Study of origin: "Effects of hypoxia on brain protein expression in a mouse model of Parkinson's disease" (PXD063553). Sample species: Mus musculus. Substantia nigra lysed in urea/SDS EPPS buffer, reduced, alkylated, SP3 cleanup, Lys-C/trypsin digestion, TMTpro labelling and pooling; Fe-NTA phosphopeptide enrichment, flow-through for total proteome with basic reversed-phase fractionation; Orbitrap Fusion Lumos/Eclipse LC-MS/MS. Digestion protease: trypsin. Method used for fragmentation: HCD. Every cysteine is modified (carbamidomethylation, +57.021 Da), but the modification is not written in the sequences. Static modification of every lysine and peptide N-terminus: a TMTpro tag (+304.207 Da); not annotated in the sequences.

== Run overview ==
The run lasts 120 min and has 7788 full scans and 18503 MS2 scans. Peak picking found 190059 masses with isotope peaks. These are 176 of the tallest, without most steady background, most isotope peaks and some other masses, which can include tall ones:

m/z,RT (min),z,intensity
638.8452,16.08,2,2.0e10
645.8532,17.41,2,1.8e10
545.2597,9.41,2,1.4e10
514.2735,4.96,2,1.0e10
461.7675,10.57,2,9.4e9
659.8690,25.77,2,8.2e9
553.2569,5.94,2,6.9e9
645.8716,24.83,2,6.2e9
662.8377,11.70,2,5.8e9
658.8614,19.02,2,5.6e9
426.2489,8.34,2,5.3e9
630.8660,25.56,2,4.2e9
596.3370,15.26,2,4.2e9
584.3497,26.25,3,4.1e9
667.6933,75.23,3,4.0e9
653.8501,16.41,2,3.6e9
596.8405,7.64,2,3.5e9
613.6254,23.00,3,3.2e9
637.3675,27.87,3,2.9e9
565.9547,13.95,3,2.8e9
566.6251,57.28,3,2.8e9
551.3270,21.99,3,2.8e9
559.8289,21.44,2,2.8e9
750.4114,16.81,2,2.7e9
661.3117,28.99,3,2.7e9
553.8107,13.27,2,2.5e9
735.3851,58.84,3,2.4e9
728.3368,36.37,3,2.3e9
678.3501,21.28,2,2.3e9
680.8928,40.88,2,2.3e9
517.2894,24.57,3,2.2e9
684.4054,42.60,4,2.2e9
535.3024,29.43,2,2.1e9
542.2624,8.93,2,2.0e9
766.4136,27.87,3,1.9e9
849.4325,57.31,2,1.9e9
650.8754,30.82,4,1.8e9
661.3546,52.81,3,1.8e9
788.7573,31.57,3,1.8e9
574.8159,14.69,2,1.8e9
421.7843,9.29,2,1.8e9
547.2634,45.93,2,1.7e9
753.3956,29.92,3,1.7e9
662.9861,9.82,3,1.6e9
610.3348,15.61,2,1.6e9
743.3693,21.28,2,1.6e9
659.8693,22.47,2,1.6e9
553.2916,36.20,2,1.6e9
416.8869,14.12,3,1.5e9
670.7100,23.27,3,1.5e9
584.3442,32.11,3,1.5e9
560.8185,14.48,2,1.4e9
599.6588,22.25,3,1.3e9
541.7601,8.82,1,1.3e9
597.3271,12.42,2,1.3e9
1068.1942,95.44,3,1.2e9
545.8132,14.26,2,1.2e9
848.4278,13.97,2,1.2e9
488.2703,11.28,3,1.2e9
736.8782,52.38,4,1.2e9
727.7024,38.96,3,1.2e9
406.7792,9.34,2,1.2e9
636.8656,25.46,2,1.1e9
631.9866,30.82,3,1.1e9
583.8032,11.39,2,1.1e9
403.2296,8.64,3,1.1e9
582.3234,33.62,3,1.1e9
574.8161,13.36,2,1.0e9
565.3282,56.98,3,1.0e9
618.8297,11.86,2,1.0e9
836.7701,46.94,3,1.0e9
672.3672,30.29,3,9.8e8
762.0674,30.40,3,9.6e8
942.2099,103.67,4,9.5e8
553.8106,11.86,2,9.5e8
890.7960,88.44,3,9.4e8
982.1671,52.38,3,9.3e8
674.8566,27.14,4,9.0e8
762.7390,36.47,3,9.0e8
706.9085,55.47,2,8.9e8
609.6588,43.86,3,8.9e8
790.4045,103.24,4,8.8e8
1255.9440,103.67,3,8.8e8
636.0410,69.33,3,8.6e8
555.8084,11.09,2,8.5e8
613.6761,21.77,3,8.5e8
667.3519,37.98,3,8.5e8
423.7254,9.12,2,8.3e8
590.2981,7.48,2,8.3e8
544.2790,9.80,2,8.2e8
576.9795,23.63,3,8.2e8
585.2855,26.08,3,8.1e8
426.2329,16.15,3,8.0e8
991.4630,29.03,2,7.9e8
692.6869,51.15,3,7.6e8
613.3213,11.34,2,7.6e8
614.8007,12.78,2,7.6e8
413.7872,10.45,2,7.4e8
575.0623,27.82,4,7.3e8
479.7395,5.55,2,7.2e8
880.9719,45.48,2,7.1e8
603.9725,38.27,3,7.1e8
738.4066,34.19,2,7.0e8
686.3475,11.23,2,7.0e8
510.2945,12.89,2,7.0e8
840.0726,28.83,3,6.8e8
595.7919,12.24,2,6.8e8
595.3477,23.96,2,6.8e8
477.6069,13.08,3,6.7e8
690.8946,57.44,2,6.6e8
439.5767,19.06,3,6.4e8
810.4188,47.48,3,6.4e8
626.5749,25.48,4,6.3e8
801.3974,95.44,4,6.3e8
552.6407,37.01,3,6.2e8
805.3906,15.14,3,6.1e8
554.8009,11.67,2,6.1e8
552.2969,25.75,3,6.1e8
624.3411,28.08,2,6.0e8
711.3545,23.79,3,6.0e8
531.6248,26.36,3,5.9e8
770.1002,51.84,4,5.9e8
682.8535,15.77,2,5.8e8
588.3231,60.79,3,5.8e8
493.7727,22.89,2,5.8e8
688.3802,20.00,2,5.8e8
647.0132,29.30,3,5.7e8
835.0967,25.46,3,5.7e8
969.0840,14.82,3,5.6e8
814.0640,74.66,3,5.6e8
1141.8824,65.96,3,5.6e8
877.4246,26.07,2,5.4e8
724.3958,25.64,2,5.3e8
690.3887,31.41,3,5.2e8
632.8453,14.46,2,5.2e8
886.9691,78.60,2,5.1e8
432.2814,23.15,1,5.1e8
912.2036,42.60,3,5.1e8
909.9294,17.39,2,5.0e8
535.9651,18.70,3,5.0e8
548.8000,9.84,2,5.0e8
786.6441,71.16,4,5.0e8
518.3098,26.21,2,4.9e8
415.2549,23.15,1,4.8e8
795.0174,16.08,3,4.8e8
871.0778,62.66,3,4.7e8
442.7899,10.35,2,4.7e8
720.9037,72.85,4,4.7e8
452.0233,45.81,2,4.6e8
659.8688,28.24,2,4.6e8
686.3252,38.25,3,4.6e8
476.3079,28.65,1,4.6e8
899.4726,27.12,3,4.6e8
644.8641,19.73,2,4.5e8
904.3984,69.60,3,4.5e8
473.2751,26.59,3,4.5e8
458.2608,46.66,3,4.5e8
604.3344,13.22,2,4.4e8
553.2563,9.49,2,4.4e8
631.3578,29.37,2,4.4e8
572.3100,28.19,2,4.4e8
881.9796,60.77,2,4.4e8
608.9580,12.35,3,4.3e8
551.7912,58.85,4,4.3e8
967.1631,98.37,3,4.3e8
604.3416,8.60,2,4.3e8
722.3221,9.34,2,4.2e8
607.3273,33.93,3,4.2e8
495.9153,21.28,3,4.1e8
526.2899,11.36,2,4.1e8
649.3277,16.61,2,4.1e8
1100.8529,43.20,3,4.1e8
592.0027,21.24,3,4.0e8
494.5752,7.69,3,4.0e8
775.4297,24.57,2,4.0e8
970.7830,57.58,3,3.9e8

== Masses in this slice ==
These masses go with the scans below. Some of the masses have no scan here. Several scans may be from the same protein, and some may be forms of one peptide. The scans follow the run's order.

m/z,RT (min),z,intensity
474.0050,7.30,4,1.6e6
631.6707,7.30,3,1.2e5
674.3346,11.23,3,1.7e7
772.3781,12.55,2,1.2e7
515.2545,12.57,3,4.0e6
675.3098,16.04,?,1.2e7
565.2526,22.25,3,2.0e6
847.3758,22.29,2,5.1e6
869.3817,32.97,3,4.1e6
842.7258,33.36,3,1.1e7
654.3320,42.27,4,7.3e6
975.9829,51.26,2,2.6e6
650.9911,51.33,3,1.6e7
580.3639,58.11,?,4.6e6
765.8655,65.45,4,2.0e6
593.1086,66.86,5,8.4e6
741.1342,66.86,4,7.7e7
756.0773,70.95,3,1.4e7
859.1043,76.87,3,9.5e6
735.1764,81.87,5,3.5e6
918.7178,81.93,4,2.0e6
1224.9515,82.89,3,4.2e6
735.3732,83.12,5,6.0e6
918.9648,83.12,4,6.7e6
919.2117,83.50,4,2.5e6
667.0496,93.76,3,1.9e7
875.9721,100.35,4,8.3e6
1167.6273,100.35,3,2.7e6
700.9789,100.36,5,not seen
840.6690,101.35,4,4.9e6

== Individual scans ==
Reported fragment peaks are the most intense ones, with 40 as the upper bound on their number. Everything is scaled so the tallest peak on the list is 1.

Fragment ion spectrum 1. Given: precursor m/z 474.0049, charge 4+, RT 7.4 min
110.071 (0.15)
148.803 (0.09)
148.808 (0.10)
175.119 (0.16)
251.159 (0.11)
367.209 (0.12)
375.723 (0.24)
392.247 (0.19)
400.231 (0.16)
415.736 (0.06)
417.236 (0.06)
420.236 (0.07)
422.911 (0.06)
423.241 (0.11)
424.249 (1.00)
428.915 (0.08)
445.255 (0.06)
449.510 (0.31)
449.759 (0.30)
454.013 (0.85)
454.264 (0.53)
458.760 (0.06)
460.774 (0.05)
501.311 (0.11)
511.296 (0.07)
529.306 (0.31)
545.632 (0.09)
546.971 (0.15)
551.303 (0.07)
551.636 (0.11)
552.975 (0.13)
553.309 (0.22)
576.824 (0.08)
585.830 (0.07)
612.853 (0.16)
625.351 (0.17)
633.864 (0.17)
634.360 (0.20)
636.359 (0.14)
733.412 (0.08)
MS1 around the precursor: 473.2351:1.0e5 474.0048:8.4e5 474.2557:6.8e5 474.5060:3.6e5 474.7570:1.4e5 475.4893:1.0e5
Peptide: SHPPRS[Phospho]PPPRPQR
Probability correct: 0.99
Fragment annotation: 424.249 is y7^2; 529.306 is b2; 449.510 is precursor-H3PO4^4; 449.759 is precursor-H3PO4^4 13C; 375.723 is y6^2; 634.360 is y11-H3PO4^2 13C; 392.247 is b1; 633.864 is y11-H3PO4^2; 400.231 is y3; 175.119 is y1; 110.071 is imm H; 636.359 is y5-NH3; 367.209 is y6-NH3^2; 501.311 is a2; 733.412 is y6-NH3; 511.296 is b2-H2O; 415.736 is y7-NH3^2; 458.760 is y8-H3PO4^2

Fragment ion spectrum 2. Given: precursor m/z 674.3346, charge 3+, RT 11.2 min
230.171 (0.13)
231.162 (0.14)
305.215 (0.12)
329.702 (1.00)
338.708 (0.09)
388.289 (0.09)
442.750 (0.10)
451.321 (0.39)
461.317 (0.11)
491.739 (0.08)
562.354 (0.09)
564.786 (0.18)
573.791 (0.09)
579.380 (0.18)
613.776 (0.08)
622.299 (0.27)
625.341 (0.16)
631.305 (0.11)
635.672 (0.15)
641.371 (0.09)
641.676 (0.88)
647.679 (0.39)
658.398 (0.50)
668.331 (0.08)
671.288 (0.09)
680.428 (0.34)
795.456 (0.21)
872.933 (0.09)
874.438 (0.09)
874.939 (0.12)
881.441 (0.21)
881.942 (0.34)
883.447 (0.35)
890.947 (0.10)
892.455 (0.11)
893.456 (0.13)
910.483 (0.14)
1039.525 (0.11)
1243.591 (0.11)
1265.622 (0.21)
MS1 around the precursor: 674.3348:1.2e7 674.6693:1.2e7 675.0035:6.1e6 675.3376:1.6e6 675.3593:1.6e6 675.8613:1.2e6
Peptide: RQS[Phospho]PEEDDTQK
Probability correct: 0.99
Fragment annotation: 329.702 is b3-H3PO4^2; 641.676 is precursor-H3PO4^3; 658.398 is b3-H3PO4; 451.321 is y1; 680.428 is y3; 622.299 is b8-H3PO4^2; 1265.622 is y8; 795.456 is y4; 579.380 is y2; 564.786 is b7-H3PO4^2; 910.483 is y5; 231.162 is b1^2; 893.456 is y5-NH3; 305.215 is cleaved tag; 1243.591 is b8-H3PO4; 1039.525 is y6; 461.317 is b1; 442.750 is b5-H3PO4^2; 671.288 is b8^2; 562.354 is y2-NH3; 613.776 is b7^2; 668.331 is precursor-H2O^3; 491.739 is b5^2

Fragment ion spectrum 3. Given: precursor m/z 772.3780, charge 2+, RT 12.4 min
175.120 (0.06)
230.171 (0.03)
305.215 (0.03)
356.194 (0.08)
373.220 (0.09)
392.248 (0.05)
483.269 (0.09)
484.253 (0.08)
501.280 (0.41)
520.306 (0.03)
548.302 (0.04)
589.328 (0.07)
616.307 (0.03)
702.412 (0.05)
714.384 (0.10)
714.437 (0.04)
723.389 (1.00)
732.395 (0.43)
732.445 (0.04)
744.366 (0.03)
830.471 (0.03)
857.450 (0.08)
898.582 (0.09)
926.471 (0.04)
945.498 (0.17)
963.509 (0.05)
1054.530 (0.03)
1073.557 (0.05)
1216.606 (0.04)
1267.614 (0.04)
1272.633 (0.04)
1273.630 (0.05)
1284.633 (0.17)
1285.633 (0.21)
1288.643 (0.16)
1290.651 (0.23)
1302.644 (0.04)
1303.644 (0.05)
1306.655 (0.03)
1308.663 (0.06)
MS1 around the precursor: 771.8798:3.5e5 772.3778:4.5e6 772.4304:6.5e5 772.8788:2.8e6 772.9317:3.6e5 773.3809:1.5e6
Peptide: SQS[Phospho]LQDQPTR
Probability correct: 0.99
Fragment annotation: 723.389 is precursor-H3PO4^2; 501.280 is y4; 945.498 is b6-H3PO4; 373.220 is y3; 483.269 is y4-H2O; 484.253 is y4-NH3; 857.450 is y7; 356.194 is y3-NH3; 589.328 is b3-H3PO4; 175.120 is y1; 392.248 is b1; 1073.557 is b7-H3PO4; 702.412 is b4-H3PO4; 926.471 is y8-H3PO4; 520.306 is b2; 830.471 is b5-H3PO4; 744.366 is y6; 616.307 is y5; 1054.530 is y9-H3PO4; 305.215 is cleaved tag

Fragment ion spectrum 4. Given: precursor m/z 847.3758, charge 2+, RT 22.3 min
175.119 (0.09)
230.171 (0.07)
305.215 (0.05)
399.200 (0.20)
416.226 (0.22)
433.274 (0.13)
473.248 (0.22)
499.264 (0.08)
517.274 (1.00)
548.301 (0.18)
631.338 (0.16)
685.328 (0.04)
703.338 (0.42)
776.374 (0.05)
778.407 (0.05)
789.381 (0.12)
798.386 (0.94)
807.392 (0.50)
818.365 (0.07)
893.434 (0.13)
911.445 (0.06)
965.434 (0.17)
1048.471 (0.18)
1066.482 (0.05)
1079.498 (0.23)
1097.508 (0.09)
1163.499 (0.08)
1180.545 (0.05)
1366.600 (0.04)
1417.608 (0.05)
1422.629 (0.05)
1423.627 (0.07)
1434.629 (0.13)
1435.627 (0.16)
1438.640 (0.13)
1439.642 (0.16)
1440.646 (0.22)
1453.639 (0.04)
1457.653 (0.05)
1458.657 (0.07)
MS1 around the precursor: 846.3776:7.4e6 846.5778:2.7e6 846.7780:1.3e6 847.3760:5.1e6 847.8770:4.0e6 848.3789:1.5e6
Peptide: QDT[Phospho]FDADTPGSR
Probability correct: 0.99
Fragment annotation: 517.274 is y5; 798.386 is precursor-H3PO4^2; 703.338 is y7; 1079.498 is b7-H3PO4; 416.226 is y4; 399.200 is y4-NH3; 548.301 is b2; 1048.471 is y10-H3PO4; 965.434 is y9; 631.338 is b3-H3PO4; 433.274 is b1; 893.434 is b5-H3PO4; 175.119 is y1; 499.264 is y5-H2O; 1163.499 is y11-H3PO4; 818.365 is y8; 1180.545 is b8-H3PO4; 305.215 is cleaved tag; 778.407 is b4-H3PO4; 685.328 is y7-H2O

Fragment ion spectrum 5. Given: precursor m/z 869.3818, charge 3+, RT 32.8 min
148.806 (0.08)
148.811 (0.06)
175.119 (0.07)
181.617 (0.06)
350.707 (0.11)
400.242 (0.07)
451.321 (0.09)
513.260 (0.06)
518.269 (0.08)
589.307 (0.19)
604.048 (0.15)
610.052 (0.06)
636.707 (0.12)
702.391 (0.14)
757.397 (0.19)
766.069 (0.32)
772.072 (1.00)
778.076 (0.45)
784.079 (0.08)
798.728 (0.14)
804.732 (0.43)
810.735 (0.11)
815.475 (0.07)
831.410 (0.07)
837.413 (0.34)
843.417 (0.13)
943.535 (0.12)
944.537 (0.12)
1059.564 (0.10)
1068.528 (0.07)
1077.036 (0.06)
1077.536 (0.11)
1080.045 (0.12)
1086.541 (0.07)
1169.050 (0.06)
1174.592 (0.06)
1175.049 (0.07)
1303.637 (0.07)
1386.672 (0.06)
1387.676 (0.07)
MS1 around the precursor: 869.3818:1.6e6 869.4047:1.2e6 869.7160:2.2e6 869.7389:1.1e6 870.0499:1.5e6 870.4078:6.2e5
Peptide: S[Phospho]RTS[Phospho]VQT[Phospho]EDDQLIAGQSAR
Probability correct: 0.35
Alternative assignments: SRT[Phospho]S[Phospho]VQT[Phospho]EDDQLIAGQSAR - 0.25; S[Phospho]RT[Phospho]SVQT[Phospho]EDDQLIAGQSAR - 0.20
Localization is not certain.
Fragment annotation for the first candidate: 589.307 is y6; 702.391 is y7; 944.537 is y9 13C; 943.535 is y9; 518.269 is y5; 175.119 is y1; 815.475 is y8; 513.260 is b6-H3PO4^2

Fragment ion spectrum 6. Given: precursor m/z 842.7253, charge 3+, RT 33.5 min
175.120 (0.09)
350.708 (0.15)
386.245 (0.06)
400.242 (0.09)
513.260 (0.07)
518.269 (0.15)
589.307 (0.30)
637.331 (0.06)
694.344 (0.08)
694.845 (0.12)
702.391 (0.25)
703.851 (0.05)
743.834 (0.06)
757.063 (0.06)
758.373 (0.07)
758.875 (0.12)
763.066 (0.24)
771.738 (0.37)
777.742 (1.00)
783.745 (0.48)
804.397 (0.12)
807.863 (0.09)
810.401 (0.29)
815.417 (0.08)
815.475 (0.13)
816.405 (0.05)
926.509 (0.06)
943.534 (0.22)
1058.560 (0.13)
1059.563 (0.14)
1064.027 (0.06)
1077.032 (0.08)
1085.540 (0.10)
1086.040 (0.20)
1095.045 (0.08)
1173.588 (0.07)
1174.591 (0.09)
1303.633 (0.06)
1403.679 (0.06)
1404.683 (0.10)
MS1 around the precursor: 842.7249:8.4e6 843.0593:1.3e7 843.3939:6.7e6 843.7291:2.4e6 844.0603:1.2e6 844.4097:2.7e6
Peptide: S[Phospho]RTS[Phospho]VQTEDDQLIAGQSAR
Probability correct: 0.55
Alternative assignments: SRT[Phospho]S[Phospho]VQTEDDQLIAGQSAR - 0.25; S[Phospho]RT[Phospho]SVQTEDDQLIAGQSAR - 0.20
Localization is not certain.
Fragment annotation for the first candidate: 589.307 is y6; 702.391 is y7; 943.534 is y9; 518.269 is y5; 1059.563 is y10 13C; 1058.560 is y10; 815.475 is y8; 1404.683 is y13 13C; 175.120 is y1; 1174.591 is y11 13C; 1173.588 is y11; 513.260 is b6-H3PO4^2; 1403.679 is y13; 926.509 is y9-NH3

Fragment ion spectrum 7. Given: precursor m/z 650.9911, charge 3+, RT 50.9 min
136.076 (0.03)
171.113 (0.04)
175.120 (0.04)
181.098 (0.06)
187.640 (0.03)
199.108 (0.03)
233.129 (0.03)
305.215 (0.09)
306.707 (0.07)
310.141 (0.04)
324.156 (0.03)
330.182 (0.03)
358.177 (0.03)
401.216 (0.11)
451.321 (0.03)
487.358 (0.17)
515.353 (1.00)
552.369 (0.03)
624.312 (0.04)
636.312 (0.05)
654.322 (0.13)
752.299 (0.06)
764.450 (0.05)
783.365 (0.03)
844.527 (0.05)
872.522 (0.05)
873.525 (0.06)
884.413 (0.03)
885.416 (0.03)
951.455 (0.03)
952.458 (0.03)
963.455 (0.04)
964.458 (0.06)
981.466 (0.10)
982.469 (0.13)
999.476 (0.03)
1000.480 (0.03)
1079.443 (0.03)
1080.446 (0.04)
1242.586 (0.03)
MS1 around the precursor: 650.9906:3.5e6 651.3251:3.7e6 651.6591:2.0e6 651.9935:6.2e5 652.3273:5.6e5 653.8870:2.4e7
Peptide: PLPPYPTEPSS[Phospho]PER
Probability correct: 0.85
Alternative assignments: PLPPYPTEPS[Phospho]SPER - 0.15
Localization is not certain.
Fragment annotation for the first candidate: 515.353 is b2; 487.358 is a2; 654.322 is y6-H3PO4; 401.216 is y3; 981.466 is y9-H3PO4; 305.215 is cleaved tag; 181.098 is int PT-H2O; 752.299 is y6; 873.525 is b5 13C; 844.527 is a5; 872.522 is b5; 1080.446 is y9 13C; 175.120 is y1; 171.113 is int PT-CO; 885.416 is y8-H3PO4 13C; 1079.443 is y9; 884.413 is y8-H3PO4; 199.108 is int PT; 783.365 is y7-H3PO4; 358.177 is int PPY; 136.076 is imm Y

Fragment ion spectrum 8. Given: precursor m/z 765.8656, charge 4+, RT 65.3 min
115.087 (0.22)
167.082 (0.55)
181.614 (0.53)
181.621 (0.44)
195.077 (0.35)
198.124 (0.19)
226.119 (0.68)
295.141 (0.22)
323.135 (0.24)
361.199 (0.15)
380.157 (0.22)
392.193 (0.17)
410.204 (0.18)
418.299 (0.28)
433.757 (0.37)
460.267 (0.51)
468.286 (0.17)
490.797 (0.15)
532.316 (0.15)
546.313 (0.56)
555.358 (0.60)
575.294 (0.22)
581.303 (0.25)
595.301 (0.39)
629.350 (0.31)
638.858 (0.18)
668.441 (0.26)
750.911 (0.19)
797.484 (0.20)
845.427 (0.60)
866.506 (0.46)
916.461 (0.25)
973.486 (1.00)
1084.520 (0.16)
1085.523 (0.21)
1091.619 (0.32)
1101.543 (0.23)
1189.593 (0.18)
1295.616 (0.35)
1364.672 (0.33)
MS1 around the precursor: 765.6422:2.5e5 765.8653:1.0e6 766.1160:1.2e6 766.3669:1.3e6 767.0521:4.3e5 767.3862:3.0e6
Peptide: LHLES[Phospho]PQPSPQPS[Phospho]PQGAGNVDVWR
Probability correct: 0.95
Fragment annotation: 973.486 is y9; 226.119 is int PQ; 555.358 is b2; 845.427 is y7; 546.313 is b7-H3PO4^2; 460.267 is y3; 866.506 is b5-H3PO4; 595.301 is b7^2; 433.757 is b5-H3PO4^2; 1364.672 is y13-H3PO4; 1091.619 is b7-H3PO4; 418.299 is b1; 668.441 is b3; 916.461 is y8; 1101.543 is y10; 575.294 is y4; 1085.523 is y10-NH3 13C; 797.484 is b4; 750.911 is b11-H3PO4^2; 198.124 is int PQ-CO; 410.204 is int PQPS; 1189.593 is b7; 1084.520 is y10-NH3; 361.199 is y2

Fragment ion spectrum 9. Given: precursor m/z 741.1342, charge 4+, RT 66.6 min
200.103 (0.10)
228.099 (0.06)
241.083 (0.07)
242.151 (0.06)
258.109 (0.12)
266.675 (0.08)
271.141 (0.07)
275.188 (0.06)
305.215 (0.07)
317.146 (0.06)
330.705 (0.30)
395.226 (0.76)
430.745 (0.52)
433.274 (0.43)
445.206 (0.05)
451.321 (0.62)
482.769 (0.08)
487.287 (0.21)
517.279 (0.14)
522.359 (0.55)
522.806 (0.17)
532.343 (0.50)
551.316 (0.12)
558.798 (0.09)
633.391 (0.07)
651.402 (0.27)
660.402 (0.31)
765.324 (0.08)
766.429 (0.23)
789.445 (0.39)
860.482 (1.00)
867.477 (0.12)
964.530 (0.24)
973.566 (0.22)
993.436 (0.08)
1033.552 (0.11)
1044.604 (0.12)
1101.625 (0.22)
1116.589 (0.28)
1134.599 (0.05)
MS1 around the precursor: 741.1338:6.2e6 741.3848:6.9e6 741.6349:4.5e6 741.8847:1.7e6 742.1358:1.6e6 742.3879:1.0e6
Peptide: QVQEAIAGISSAAQATS[Phospho]PTDEAK
Probability correct: 0.98
Fragment annotation: 860.482 is b5; 451.321 is y1; 522.359 is y2; 532.343 is b2; 433.274 is b1; 789.445 is b4; 660.402 is b3; 651.402 is y3; 964.530 is y6; 766.429 is y4; 1101.625 is b8; 973.566 is b6; 517.279 is y7-H3PO4^2; 1044.604 is b7; 258.109 is int QE; 867.477 is y5; 1033.552 is y7-H3PO4; 200.103 is int AQ; 482.769 is y6^2; 633.391 is y3-H2O; 271.141 is int AAQ; 305.215 is cleaved tag; 242.151 is int IAG; 317.146 is int SSAA; 1134.599 is y8-H3PO4

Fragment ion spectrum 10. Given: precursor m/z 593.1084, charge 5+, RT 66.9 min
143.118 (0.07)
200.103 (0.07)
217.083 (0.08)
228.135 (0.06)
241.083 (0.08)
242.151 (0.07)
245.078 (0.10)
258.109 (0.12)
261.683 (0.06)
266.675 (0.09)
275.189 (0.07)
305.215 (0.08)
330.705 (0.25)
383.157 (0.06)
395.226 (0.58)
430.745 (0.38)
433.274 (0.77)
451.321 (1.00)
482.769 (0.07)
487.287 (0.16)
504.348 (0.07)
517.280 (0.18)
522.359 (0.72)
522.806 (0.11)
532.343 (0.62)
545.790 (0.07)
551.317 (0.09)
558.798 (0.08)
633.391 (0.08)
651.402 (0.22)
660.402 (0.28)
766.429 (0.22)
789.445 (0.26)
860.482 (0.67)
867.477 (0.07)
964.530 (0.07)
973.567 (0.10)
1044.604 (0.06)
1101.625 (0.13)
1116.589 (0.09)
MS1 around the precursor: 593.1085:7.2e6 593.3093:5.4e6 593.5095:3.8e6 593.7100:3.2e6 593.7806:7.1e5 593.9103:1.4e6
Same neutral mass as scan 9, at another charge and at about the same time. Shared peaks include scan 9's b8, y1, y2, y3, y4, y5, y6 and y6^2.
Peptide: QVQEAIAGISSAAQATS[Phospho]PTDEAK
Probability correct: 0.90
Fragment annotation: 451.321 is y1; 433.274 is b1; 522.359 is y2; 860.482 is b5; 532.343 is b2; 660.402 is b3; 789.445 is b4; 766.429 is y4; 651.402 is y3; 517.280 is y7-H3PO4^2; 1101.625 is b8; 258.109 is int QE; 973.567 is b6; 245.078 is int DE; 633.391 is y3-H2O; 305.215 is cleaved tag; 217.083 is int TD; 242.151 is int IAG; 964.530 is y6; 200.103 is int AQ; 867.477 is y5; 482.769 is y6^2; 504.348 is a2; 228.135 is int VQ; 1044.604 is b7; 261.683 is y2^2

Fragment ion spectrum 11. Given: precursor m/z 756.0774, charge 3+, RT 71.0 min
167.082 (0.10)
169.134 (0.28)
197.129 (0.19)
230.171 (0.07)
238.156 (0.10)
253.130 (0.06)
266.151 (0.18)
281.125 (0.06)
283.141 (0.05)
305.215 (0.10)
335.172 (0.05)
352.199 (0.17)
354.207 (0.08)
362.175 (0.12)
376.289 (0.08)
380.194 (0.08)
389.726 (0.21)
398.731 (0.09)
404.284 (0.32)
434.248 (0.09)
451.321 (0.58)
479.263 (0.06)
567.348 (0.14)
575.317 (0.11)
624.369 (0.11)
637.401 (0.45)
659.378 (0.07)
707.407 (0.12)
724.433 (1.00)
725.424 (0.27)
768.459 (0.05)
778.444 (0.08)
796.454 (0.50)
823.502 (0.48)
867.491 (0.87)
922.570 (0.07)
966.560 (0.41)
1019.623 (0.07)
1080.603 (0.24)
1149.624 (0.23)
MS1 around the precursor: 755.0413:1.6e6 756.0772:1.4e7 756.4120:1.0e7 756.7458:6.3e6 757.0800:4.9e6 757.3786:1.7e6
Peptide: VYGTAAVNS[Phospho]PVVSWK
Probability correct: 0.99
Fragment annotation: 724.433 is y3; 867.491 is b6; 451.321 is y1; 796.454 is b5; 823.502 is y4; 637.401 is y2; 966.560 is b7; 404.284 is b1; 169.134 is int PV-CO; 725.424 is b4; 1080.603 is b8; 1149.624 is b9-H3PO4; 197.129 is int PV; 567.348 is b2; 707.407 is b4-H2O; 624.369 is b3; 305.215 is cleaved tag; 354.207 is y3-NH3^2; 376.289 is a1; 778.444 is b5-H2O; 1019.623 is y6; 922.570 is y5; 768.459 is a5

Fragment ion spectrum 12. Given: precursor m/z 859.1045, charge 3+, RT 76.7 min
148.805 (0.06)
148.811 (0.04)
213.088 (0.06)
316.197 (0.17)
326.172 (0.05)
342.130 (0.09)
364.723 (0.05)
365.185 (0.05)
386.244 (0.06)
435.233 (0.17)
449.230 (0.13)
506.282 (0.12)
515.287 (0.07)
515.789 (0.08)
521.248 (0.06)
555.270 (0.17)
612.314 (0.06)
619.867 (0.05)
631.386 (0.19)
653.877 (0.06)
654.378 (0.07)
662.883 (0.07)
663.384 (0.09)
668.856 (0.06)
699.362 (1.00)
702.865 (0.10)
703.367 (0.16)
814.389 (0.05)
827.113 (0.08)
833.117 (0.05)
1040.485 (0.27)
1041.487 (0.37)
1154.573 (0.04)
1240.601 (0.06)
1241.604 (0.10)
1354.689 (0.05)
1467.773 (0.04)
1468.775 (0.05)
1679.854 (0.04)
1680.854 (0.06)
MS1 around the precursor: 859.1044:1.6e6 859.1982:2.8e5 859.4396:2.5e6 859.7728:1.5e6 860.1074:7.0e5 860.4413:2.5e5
Peptide: RTS[Phospho]PAPDILSLPEDPCLGPR
Probability correct: 0.80
Alternative assignments: RT[Phospho]SPAPDILSLPEDPCLGPR - 0.10
Localization is not certain.
Fragment annotation for the first candidate: 699.362 is y6; 1040.485 is y9; 631.386 is b3-H3PO4; 316.197 is b3-H3PO4^2; 555.270 is b7^2; 703.367 is b10-H2O^2 13C; 449.230 is b5^2; 506.282 is b7-H3PO4^2; 702.865 is b10-H2O^2; 663.384 is b10-H3PO4^2 13C; 342.130 is int PED; 662.883 is b10-H3PO4^2; 1240.601 is y11; 213.088 is int PD; 326.172 is int PDI; 364.723 is b4-H3PO4^2; 814.389 is y7; 365.185 is b3^2

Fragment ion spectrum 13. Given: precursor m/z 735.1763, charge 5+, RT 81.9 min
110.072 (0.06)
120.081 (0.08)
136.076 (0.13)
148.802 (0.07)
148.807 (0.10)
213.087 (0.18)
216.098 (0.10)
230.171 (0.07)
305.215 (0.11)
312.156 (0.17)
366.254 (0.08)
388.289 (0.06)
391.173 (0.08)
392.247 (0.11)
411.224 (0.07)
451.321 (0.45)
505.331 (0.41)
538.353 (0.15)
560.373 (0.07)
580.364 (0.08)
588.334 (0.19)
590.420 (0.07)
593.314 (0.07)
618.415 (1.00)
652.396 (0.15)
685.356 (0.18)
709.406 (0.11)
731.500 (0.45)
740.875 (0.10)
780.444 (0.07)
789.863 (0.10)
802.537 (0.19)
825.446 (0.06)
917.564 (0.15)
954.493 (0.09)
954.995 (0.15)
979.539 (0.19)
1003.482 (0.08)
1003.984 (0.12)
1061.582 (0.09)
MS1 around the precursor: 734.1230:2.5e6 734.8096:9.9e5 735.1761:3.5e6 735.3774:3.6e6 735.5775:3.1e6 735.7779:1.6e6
Peptide: SLLLADSNGYTNLPDVVQPSHS[Phospho]PTENSK
Probability correct: 0.85
Fragment annotation: 618.415 is b3; 451.321 is y1; 731.500 is b4; 505.331 is b2; 802.537 is b5; 979.539 is y6; 213.087 is int PD; 685.356 is y10-H3PO4^2; 312.156 is int PDV; 538.353 is y2; 917.564 is b6; 954.995 is y15-H3PO4^2 13C; 652.396 is y3; 136.076 is imm Y; 1003.984 is y15^2 13C; 392.247 is b1; 305.215 is cleaved tag; 216.098 is int TN; 789.863 is y11-NH3^2; 954.493 is y15-H3PO4^2; 1003.482 is y15^2; 590.420 is a3; 593.314 is y8-H3PO4^2; 411.224 is int PDVV; 110.072 is imm H

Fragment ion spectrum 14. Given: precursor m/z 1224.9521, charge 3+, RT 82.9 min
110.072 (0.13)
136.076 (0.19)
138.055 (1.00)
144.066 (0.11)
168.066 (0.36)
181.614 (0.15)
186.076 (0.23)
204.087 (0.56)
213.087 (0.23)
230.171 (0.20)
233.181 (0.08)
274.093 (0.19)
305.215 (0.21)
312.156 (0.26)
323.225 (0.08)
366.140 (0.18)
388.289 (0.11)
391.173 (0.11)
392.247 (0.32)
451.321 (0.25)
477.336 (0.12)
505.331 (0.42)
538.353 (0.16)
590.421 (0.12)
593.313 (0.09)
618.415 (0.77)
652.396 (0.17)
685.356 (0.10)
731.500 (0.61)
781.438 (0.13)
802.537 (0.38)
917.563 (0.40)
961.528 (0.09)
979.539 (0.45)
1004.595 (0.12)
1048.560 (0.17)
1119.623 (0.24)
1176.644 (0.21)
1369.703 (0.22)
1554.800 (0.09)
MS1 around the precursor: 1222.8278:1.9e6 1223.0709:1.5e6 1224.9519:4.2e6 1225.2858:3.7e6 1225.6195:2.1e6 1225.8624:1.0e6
Against scan 13, the neutral mass is about 0.99 Da heavier. Recurring here: scan 13's b3, b4, b5, b6, y1, y2, y3 and y6.
Peptide: SLLLADSN[Deamidated]GYTNLPDVVQPS[Phospho]HSPTENSK
Probability correct: 0.90
Fragment annotation: 618.415 is b3; 731.500 is b4; 979.539 is y6; 505.331 is b2; 917.563 is b6; 802.537 is b5; 392.247 is b1; 312.156 is int PDV; 451.321 is y1; 1119.623 is b8; 213.087 is int PD; 1369.703 is y10-H3PO4; 1176.644 is b9; 305.215 is cleaved tag; 136.076 is imm Y; 652.396 is y3; 1048.560 is y7-H2O; 538.353 is y2; 110.072 is imm H; 781.438 is y4; 1004.595 is b7; 477.336 is a2; 590.421 is a3; 685.356 is y10-H3PO4^2; 593.313 is y8-H2O^2; 1554.800 is b12; 961.528 is y6-H2O

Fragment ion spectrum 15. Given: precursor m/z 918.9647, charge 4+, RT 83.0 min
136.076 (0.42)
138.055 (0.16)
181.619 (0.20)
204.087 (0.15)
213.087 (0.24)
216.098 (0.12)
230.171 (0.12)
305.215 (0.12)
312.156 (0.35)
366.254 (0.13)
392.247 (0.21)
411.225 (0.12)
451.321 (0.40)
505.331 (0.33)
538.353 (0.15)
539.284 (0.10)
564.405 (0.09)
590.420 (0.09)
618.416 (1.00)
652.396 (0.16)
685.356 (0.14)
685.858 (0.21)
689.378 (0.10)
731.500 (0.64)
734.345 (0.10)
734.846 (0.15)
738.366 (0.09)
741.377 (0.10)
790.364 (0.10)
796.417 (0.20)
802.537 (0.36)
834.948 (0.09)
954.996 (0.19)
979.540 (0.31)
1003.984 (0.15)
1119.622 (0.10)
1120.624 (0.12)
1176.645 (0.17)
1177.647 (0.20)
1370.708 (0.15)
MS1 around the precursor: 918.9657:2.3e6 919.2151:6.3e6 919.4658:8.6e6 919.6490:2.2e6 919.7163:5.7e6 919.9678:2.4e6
Same neutral mass as scan 14, at another charge and at about the same time. Shared peaks include that scan's b4, b5, b8, b9, y1, y2, y3 and y6.
Peptide: SLLLADSN[Deamidated]GYTNLPDVVQPS[Phospho]HSPTENSK
Probability correct: 0.90
Fragment annotation: 618.416 is b3; 731.500 is b4; 136.076 is imm Y; 451.321 is y1; 802.537 is b5; 312.156 is int PDV; 505.331 is b2; 979.540 is y6; 213.087 is int PD; 392.247 is b1; 685.858 is y10-H3PO4^2 13C; 1177.647 is b9 13C; 1176.645 is b9; 652.396 is y3; 734.846 is y10^2 13C; 538.353 is y2; 685.356 is y10-H3PO4^2; 1120.624 is b8 13C; 305.215 is cleaved tag; 216.098 is int TN; 411.225 is int PDVV; 1119.622 is b8; 734.345 is y10^2; 539.284 is int PDVVQ; 590.420 is a3

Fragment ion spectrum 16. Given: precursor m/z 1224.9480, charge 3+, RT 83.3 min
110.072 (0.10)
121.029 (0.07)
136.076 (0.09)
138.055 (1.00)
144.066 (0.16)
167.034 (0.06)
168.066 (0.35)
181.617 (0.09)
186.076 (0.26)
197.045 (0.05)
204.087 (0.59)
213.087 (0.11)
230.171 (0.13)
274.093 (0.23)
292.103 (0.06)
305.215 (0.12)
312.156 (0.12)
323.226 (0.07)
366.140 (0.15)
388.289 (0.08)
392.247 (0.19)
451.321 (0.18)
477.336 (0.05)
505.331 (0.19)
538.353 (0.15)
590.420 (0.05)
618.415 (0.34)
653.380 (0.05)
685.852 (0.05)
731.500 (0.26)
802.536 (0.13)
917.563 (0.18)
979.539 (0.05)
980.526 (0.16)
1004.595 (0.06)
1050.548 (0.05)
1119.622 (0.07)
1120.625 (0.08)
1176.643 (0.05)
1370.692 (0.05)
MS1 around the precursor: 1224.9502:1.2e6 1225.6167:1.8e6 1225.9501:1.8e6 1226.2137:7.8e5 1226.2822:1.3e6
Same neutral mass as scan 15, in a different charge state and at about the same time. A modification may sit on another residue here, which would move the fragments between the two sites. Shared peaks include scan 15's b3, b4, b5, b8, b9, y1, y2 and y6.
Peptide: SLLLADSN[Deamidated]GY[Phospho]TNLPDVVQPSHSPTENSK
Probability correct: 0.85
Alternative assignments: SLLLADSNGY[Phospho]TNLPDVVQPSHSPTEN[Deamidated]SK - 0.05
Fragment annotation for the first candidate: 618.415 is b3; 731.500 is b4; 505.331 is b2; 392.247 is b1; 451.321 is y1; 917.563 is b6; 538.353 is y2; 802.536 is b5; 305.215 is cleaved tag; 312.156 is int PDV; 110.072 is imm H; 136.076 is imm Y; 1120.625 is b8 13C; 1119.622 is b8; 1004.595 is b7; 1176.643 is b9; 979.539 is y6; 477.336 is a2; 1370.692 is y10-NH3; 590.420 is a3; 685.852 is y10-NH3^2

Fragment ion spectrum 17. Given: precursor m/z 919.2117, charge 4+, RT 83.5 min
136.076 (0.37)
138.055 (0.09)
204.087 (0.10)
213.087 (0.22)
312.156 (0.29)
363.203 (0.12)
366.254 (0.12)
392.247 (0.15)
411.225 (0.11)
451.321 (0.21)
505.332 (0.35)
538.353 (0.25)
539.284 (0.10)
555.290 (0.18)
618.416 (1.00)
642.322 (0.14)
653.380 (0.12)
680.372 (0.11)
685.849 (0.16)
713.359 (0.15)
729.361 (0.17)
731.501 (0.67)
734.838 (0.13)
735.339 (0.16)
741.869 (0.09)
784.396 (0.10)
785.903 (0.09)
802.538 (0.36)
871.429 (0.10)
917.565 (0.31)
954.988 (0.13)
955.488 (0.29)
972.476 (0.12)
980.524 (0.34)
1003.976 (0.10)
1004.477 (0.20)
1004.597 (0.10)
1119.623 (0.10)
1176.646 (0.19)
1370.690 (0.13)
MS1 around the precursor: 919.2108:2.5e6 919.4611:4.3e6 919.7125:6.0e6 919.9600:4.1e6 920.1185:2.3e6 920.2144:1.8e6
Peptide: SLLLADSNGY[Phospho]TNLPDVVQPSHSPTEN[Deamidated]SK selected as M+1
Probability correct: 0.70
Alternative assignments: SLLLADSN[Deamidated]GY[Phospho]TNLPDVVQPSHSPTENSK selected as M+1 - 0.20
Fragment annotation for the first candidate: 618.416 is b3; 731.501 is b4; 136.076 is imm Y; 802.538 is b5; 505.332 is b2; 980.524 is y6; 917.565 is b6; 955.488 is y15-H2O^2 13C; 312.156 is int PDV; 538.353 is y2; 213.087 is int PD; 451.321 is y1; 685.849 is y10-H2O^2; 392.247 is b1; 1370.690 is y10-H2O; 954.988 is y15-H2O^2; 653.380 is y3; 411.225 is int PDVV; 539.284 is y12^3; 1004.597 is b7

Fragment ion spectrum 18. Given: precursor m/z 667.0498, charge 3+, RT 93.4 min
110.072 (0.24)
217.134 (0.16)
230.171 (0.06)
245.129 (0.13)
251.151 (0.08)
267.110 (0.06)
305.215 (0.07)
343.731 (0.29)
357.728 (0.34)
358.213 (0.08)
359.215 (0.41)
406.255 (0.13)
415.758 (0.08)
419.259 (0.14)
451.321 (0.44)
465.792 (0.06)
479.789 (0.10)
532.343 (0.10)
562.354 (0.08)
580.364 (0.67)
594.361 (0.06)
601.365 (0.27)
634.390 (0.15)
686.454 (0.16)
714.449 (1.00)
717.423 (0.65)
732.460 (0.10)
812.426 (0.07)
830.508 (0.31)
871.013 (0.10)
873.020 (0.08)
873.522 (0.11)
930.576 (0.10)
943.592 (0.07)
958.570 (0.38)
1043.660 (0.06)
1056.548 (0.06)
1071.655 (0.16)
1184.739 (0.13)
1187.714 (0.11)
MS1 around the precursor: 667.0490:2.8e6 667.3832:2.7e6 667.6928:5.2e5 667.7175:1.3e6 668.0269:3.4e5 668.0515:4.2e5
Peptide: NLS[Phospho]LPFILHEK
Probability correct: 0.99
Fragment annotation: 714.449 is b4-H3PO4; 580.364 is y2; 717.423 is y3; 451.321 is y1; 359.215 is y3^2; 958.570 is b6-H3PO4; 830.508 is y4; 601.365 is b3-H3PO4; 110.072 is imm H; 1071.655 is b7-H3PO4; 217.134 is int PF-CO; 634.390 is precursor-H3PO4^3; 419.259 is b1; 1184.739 is b8-H3PO4; 245.129 is int PF; 1187.714 is y7; 532.343 is b2; 415.758 is y4^2; 562.354 is y2-H2O; 358.213 is int LPF; 251.151 is int LH; 812.426 is b4; 943.592 is y5; 305.215 is cleaved tag; 267.110 is int HE; 594.361 is y7^2; 1056.548 is b6

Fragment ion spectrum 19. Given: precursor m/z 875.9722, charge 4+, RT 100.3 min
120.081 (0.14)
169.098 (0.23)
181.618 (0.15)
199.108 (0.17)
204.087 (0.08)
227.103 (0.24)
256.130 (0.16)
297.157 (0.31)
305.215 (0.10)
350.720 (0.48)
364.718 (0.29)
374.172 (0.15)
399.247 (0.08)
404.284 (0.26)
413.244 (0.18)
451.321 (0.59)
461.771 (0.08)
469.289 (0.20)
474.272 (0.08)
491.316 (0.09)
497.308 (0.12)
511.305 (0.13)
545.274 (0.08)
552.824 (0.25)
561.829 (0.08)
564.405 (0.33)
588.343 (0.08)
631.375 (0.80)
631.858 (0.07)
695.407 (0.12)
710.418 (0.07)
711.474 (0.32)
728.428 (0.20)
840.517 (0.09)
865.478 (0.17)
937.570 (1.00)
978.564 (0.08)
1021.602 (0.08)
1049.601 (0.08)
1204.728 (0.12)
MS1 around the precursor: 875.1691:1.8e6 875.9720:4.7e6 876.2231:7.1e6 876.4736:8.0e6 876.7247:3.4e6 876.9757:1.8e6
Peptide: VSAS[Phospho]PPPVTASTPAQFTSVSPAVPEFLK
Probability correct: 0.90
Fragment annotation: 937.570 is y5; 631.375 is b4-H3PO4; 451.321 is y1; 564.405 is y2; 711.474 is y3; 297.157 is int PAQ; 404.284 is b1; 227.103 is int PE; 169.098 is int PA; 728.428 is b5-H3PO4; 469.289 is y5^2; 199.108 is int TP; 256.130 is int SPA; 374.172 is int PEF; 120.081 is imm F; 1204.728 is y8; 305.215 is cleaved tag; 840.517 is y4; 491.316 is b2; 1021.602 is b8-H3PO4; 545.274 is int PAQFT

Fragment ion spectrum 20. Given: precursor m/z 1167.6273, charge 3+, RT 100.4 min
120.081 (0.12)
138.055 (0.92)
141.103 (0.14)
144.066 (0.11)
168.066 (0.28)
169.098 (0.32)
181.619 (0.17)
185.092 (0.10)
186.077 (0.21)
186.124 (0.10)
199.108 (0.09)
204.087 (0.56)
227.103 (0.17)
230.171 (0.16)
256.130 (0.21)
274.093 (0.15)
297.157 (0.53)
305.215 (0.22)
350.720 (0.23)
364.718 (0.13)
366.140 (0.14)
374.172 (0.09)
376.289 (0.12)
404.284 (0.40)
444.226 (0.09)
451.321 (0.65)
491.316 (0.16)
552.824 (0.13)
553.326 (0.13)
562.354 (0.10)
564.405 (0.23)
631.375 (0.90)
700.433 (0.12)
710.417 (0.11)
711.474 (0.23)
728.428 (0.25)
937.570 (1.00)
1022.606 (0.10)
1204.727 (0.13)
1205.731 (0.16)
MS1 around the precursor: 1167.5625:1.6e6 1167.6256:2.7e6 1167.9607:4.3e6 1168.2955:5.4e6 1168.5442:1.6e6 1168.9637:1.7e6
Same neutral mass as scan 19, at another charge and at about the same time. Shared peaks include that scan's b1, b2, y1, y2, y3, y5 and y8.
Peptide: VSAS[Phospho]PPPVTASTPAQFTSVSPAVPEFLK
Probability correct: 0.90
Fragment annotation: 937.570 is y5; 631.375 is b4-H3PO4; 451.321 is y1; 297.157 is int PAQ; 404.284 is b1; 169.098 is int PA; 728.428 is b5-H3PO4; 711.474 is y3; 564.405 is y2; 305.215 is cleaved tag; 256.130 is int SPA; 227.103 is int PE; 1205.731 is y8 13C; 491.316 is b2; 141.103 is int PA-CO; 1204.727 is y8; 376.289 is a1; 120.081 is imm F; 562.354 is b3; 185.092 is int SP; 444.226 is int PAQF; 199.108 is int TP; 374.172 is int PEF

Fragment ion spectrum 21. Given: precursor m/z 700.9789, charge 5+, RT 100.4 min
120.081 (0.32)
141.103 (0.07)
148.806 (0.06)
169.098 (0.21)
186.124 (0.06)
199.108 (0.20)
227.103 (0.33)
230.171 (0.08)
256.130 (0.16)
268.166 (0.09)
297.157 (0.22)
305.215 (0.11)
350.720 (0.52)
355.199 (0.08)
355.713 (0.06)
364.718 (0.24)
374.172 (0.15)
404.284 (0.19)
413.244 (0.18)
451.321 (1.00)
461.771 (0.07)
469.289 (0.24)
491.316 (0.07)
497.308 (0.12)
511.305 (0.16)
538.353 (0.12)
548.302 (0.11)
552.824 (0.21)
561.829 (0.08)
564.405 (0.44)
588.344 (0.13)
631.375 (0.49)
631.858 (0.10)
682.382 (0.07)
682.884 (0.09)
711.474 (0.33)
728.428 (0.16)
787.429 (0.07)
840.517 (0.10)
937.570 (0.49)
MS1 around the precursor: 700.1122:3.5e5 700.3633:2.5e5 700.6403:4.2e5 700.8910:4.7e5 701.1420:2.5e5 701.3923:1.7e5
Same neutral mass as scan 19, at another charge and at about the same time. Shared peaks include scan 19's b1, b2, y1, y2, y3, y4, y5 and y5^2.
Peptide: VSAS[Phospho]PPPVTASTPAQFTSVSPAVPEFLK
Probability correct: 0.90
Fragment annotation: 451.321 is y1; 631.375 is b4-H3PO4; 937.570 is y5; 564.405 is y2; 227.103 is int PE; 711.474 is y3; 120.081 is imm F; 469.289 is y5^2; 297.157 is int PAQ; 169.098 is int PA; 199.108 is int TP; 404.284 is b1; 256.130 is int SPA; 728.428 is b5-H3PO4; 374.172 is int PEF; 305.215 is cleaved tag; 840.517 is y4; 268.166 is int PAV; 355.199 is int VSPA; 491.316 is b2; 141.103 is int PA-CO

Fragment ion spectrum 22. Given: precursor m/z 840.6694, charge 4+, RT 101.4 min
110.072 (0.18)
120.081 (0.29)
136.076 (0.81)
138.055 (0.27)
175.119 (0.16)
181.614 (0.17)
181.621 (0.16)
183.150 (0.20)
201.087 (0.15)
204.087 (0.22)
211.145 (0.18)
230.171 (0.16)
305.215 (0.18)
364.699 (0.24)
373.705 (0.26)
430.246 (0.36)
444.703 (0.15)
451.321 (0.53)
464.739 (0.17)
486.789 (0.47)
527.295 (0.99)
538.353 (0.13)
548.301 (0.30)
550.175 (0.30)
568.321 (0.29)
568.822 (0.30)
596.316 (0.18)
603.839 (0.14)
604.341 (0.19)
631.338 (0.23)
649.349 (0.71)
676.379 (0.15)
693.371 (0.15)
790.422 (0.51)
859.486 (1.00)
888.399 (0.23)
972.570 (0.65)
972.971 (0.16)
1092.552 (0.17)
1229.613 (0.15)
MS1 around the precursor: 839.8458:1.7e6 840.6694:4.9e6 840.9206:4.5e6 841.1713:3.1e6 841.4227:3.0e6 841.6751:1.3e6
Peptide: QDTPLLYALAAEAEATAHTAEPPS[Phospho]PPASR
Probability correct: 0.90
Fragment annotation: 859.486 is b5; 527.295 is y5; 136.076 is imm Y; 649.349 is b3; 972.570 is b6; 790.422 is y8-H3PO4; 430.246 is y4; 548.301 is b2; 888.399 is y8; 631.338 is b3-H2O; 183.150 is int PL-CO; 110.072 is imm H; 305.215 is cleaved tag; 596.316 is y6-H3PO4; 211.145 is int PL; 175.119 is y1; 201.087 is int AE; 693.371 is y7-H3PO4; 444.703 is y8^2

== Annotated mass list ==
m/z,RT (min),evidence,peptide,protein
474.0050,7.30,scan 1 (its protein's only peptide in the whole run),SHPPRS[Phospho]PPPRPQR,Lrfn4 (rests on one peptide)
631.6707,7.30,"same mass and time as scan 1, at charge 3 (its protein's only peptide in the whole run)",SHPPRS[Phospho]PPPRPQR,Lrfn4 (rests on one peptide)
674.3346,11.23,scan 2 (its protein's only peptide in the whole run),RQS[Phospho]PEEDDTQK,Epb41l3 (rests on one peptide)
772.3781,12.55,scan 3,SQS[Phospho]LQDQPTR,Mink1
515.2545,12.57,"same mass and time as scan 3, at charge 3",SQS[Phospho]LQDQPTR,Mink1
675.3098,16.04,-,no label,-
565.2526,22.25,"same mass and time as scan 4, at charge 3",QDT[Phospho]FDADTPGSR,Cacnb1
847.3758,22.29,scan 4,QDT[Phospho]FDADTPGSR,Cacnb1
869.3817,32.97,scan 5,S[Phospho]RTS[Phospho]VQT[Phospho]EDDQLIAGQSAR (site uncertain),Ctnna2 (or a close relative)
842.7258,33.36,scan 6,S[Phospho]RTS[Phospho]VQTEDDQLIAGQSAR (site uncertain),Ctnna2 (or a close relative)
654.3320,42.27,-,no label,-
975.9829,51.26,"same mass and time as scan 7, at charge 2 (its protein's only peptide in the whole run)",PLPPYPTEPSS[Phospho]PER (site uncertain),Carmil2 (rests on one peptide)
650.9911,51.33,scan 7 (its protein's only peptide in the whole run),PLPPYPTEPSS[Phospho]PER (site uncertain),Carmil2 (rests on one peptide)
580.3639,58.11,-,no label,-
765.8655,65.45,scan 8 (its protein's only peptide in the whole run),LHLES[Phospho]PQPSPQPS[Phospho]PQGAGNVDVWR,Cdc42ep2 (rests on one peptide)
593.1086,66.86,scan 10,QVQEAIAGISSAAQATS[Phospho]PTDEAK,Ctnna2
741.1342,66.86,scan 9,QVQEAIAGISSAAQATS[Phospho]PTDEAK,Ctnna2
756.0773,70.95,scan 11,VYGTAAVNS[Phospho]PVVSWK,Ctnna2
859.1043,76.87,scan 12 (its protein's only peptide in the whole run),RTS[Phospho]PAPDILSLPEDPCLGPR (site uncertain),Carmil2 (rests on one peptide)
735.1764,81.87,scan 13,SLLLADSNGYTNLPDVVQPSHS[Phospho]PTENSK,Mink1
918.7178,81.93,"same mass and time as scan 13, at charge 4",SLLLADSNGYTNLPDVVQPSHS[Phospho]PTENSK,Mink1
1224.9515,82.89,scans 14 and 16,SLLLADSN[Deamidated]GYTNLPDVVQPS[Phospho]HSPTENSK,Mink1
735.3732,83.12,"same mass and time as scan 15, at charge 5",SLLLADSN[Deamidated]GYTNLPDVVQPS[Phospho]HSPTENSK,Mink1
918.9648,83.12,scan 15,SLLLADSN[Deamidated]GYTNLPDVVQPS[Phospho]HSPTENSK,Mink1
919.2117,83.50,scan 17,SLLLADSNGY[Phospho]TNLPDVVQPSHSPTEN[Deamidated]SK selected as M+1 (uncertain),Mink1
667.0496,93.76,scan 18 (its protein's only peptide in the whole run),NLS[Phospho]LPFILHEK,Slc7a2 (rests on one peptide)
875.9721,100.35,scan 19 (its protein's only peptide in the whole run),VSAS[Phospho]PPPVTASTPAQFTSVSPAVPEFLK,Mrtfb (rests on one peptide)
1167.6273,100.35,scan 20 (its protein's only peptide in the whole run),VSAS[Phospho]PPPVTASTPAQFTSVSPAVPEFLK,Mrtfb (rests on one peptide)
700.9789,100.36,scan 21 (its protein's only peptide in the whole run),VSAS[Phospho]PPPVTASTPAQFTSVSPAVPEFLK,Mrtfb (rests on one peptide)
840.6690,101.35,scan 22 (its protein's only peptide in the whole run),QDTPLLYALAAEAEATAHTAEPPS[Phospho]PPASR,Shroom1 (rests on one peptide)

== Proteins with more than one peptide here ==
- Scans 3, 13, 14, 15, 16 and 17: 2 peptides of Misshapen-like kinase 1 (Mink1, Q9JM52). These scans cover residues 601-610 and 873-900 of its 1308 residues.
- Scans 5, 6, 9, 10 and 11: 3 peptides of Catenin alpha-2 (Ctnna2, Q61301). These scans cover residues 246-268, 651-669 and 893-907 of its 953 residues. 1 of the peptides could also come from a close relative.
- Scans 7 and 12: 2 peptides of Capping protein, Arp2/3 and myosin-I linker protein 2 (Carmil2, Q3V3V9). These scans cover residues 1212-1231 and 1267-1280 of its 1296 residues.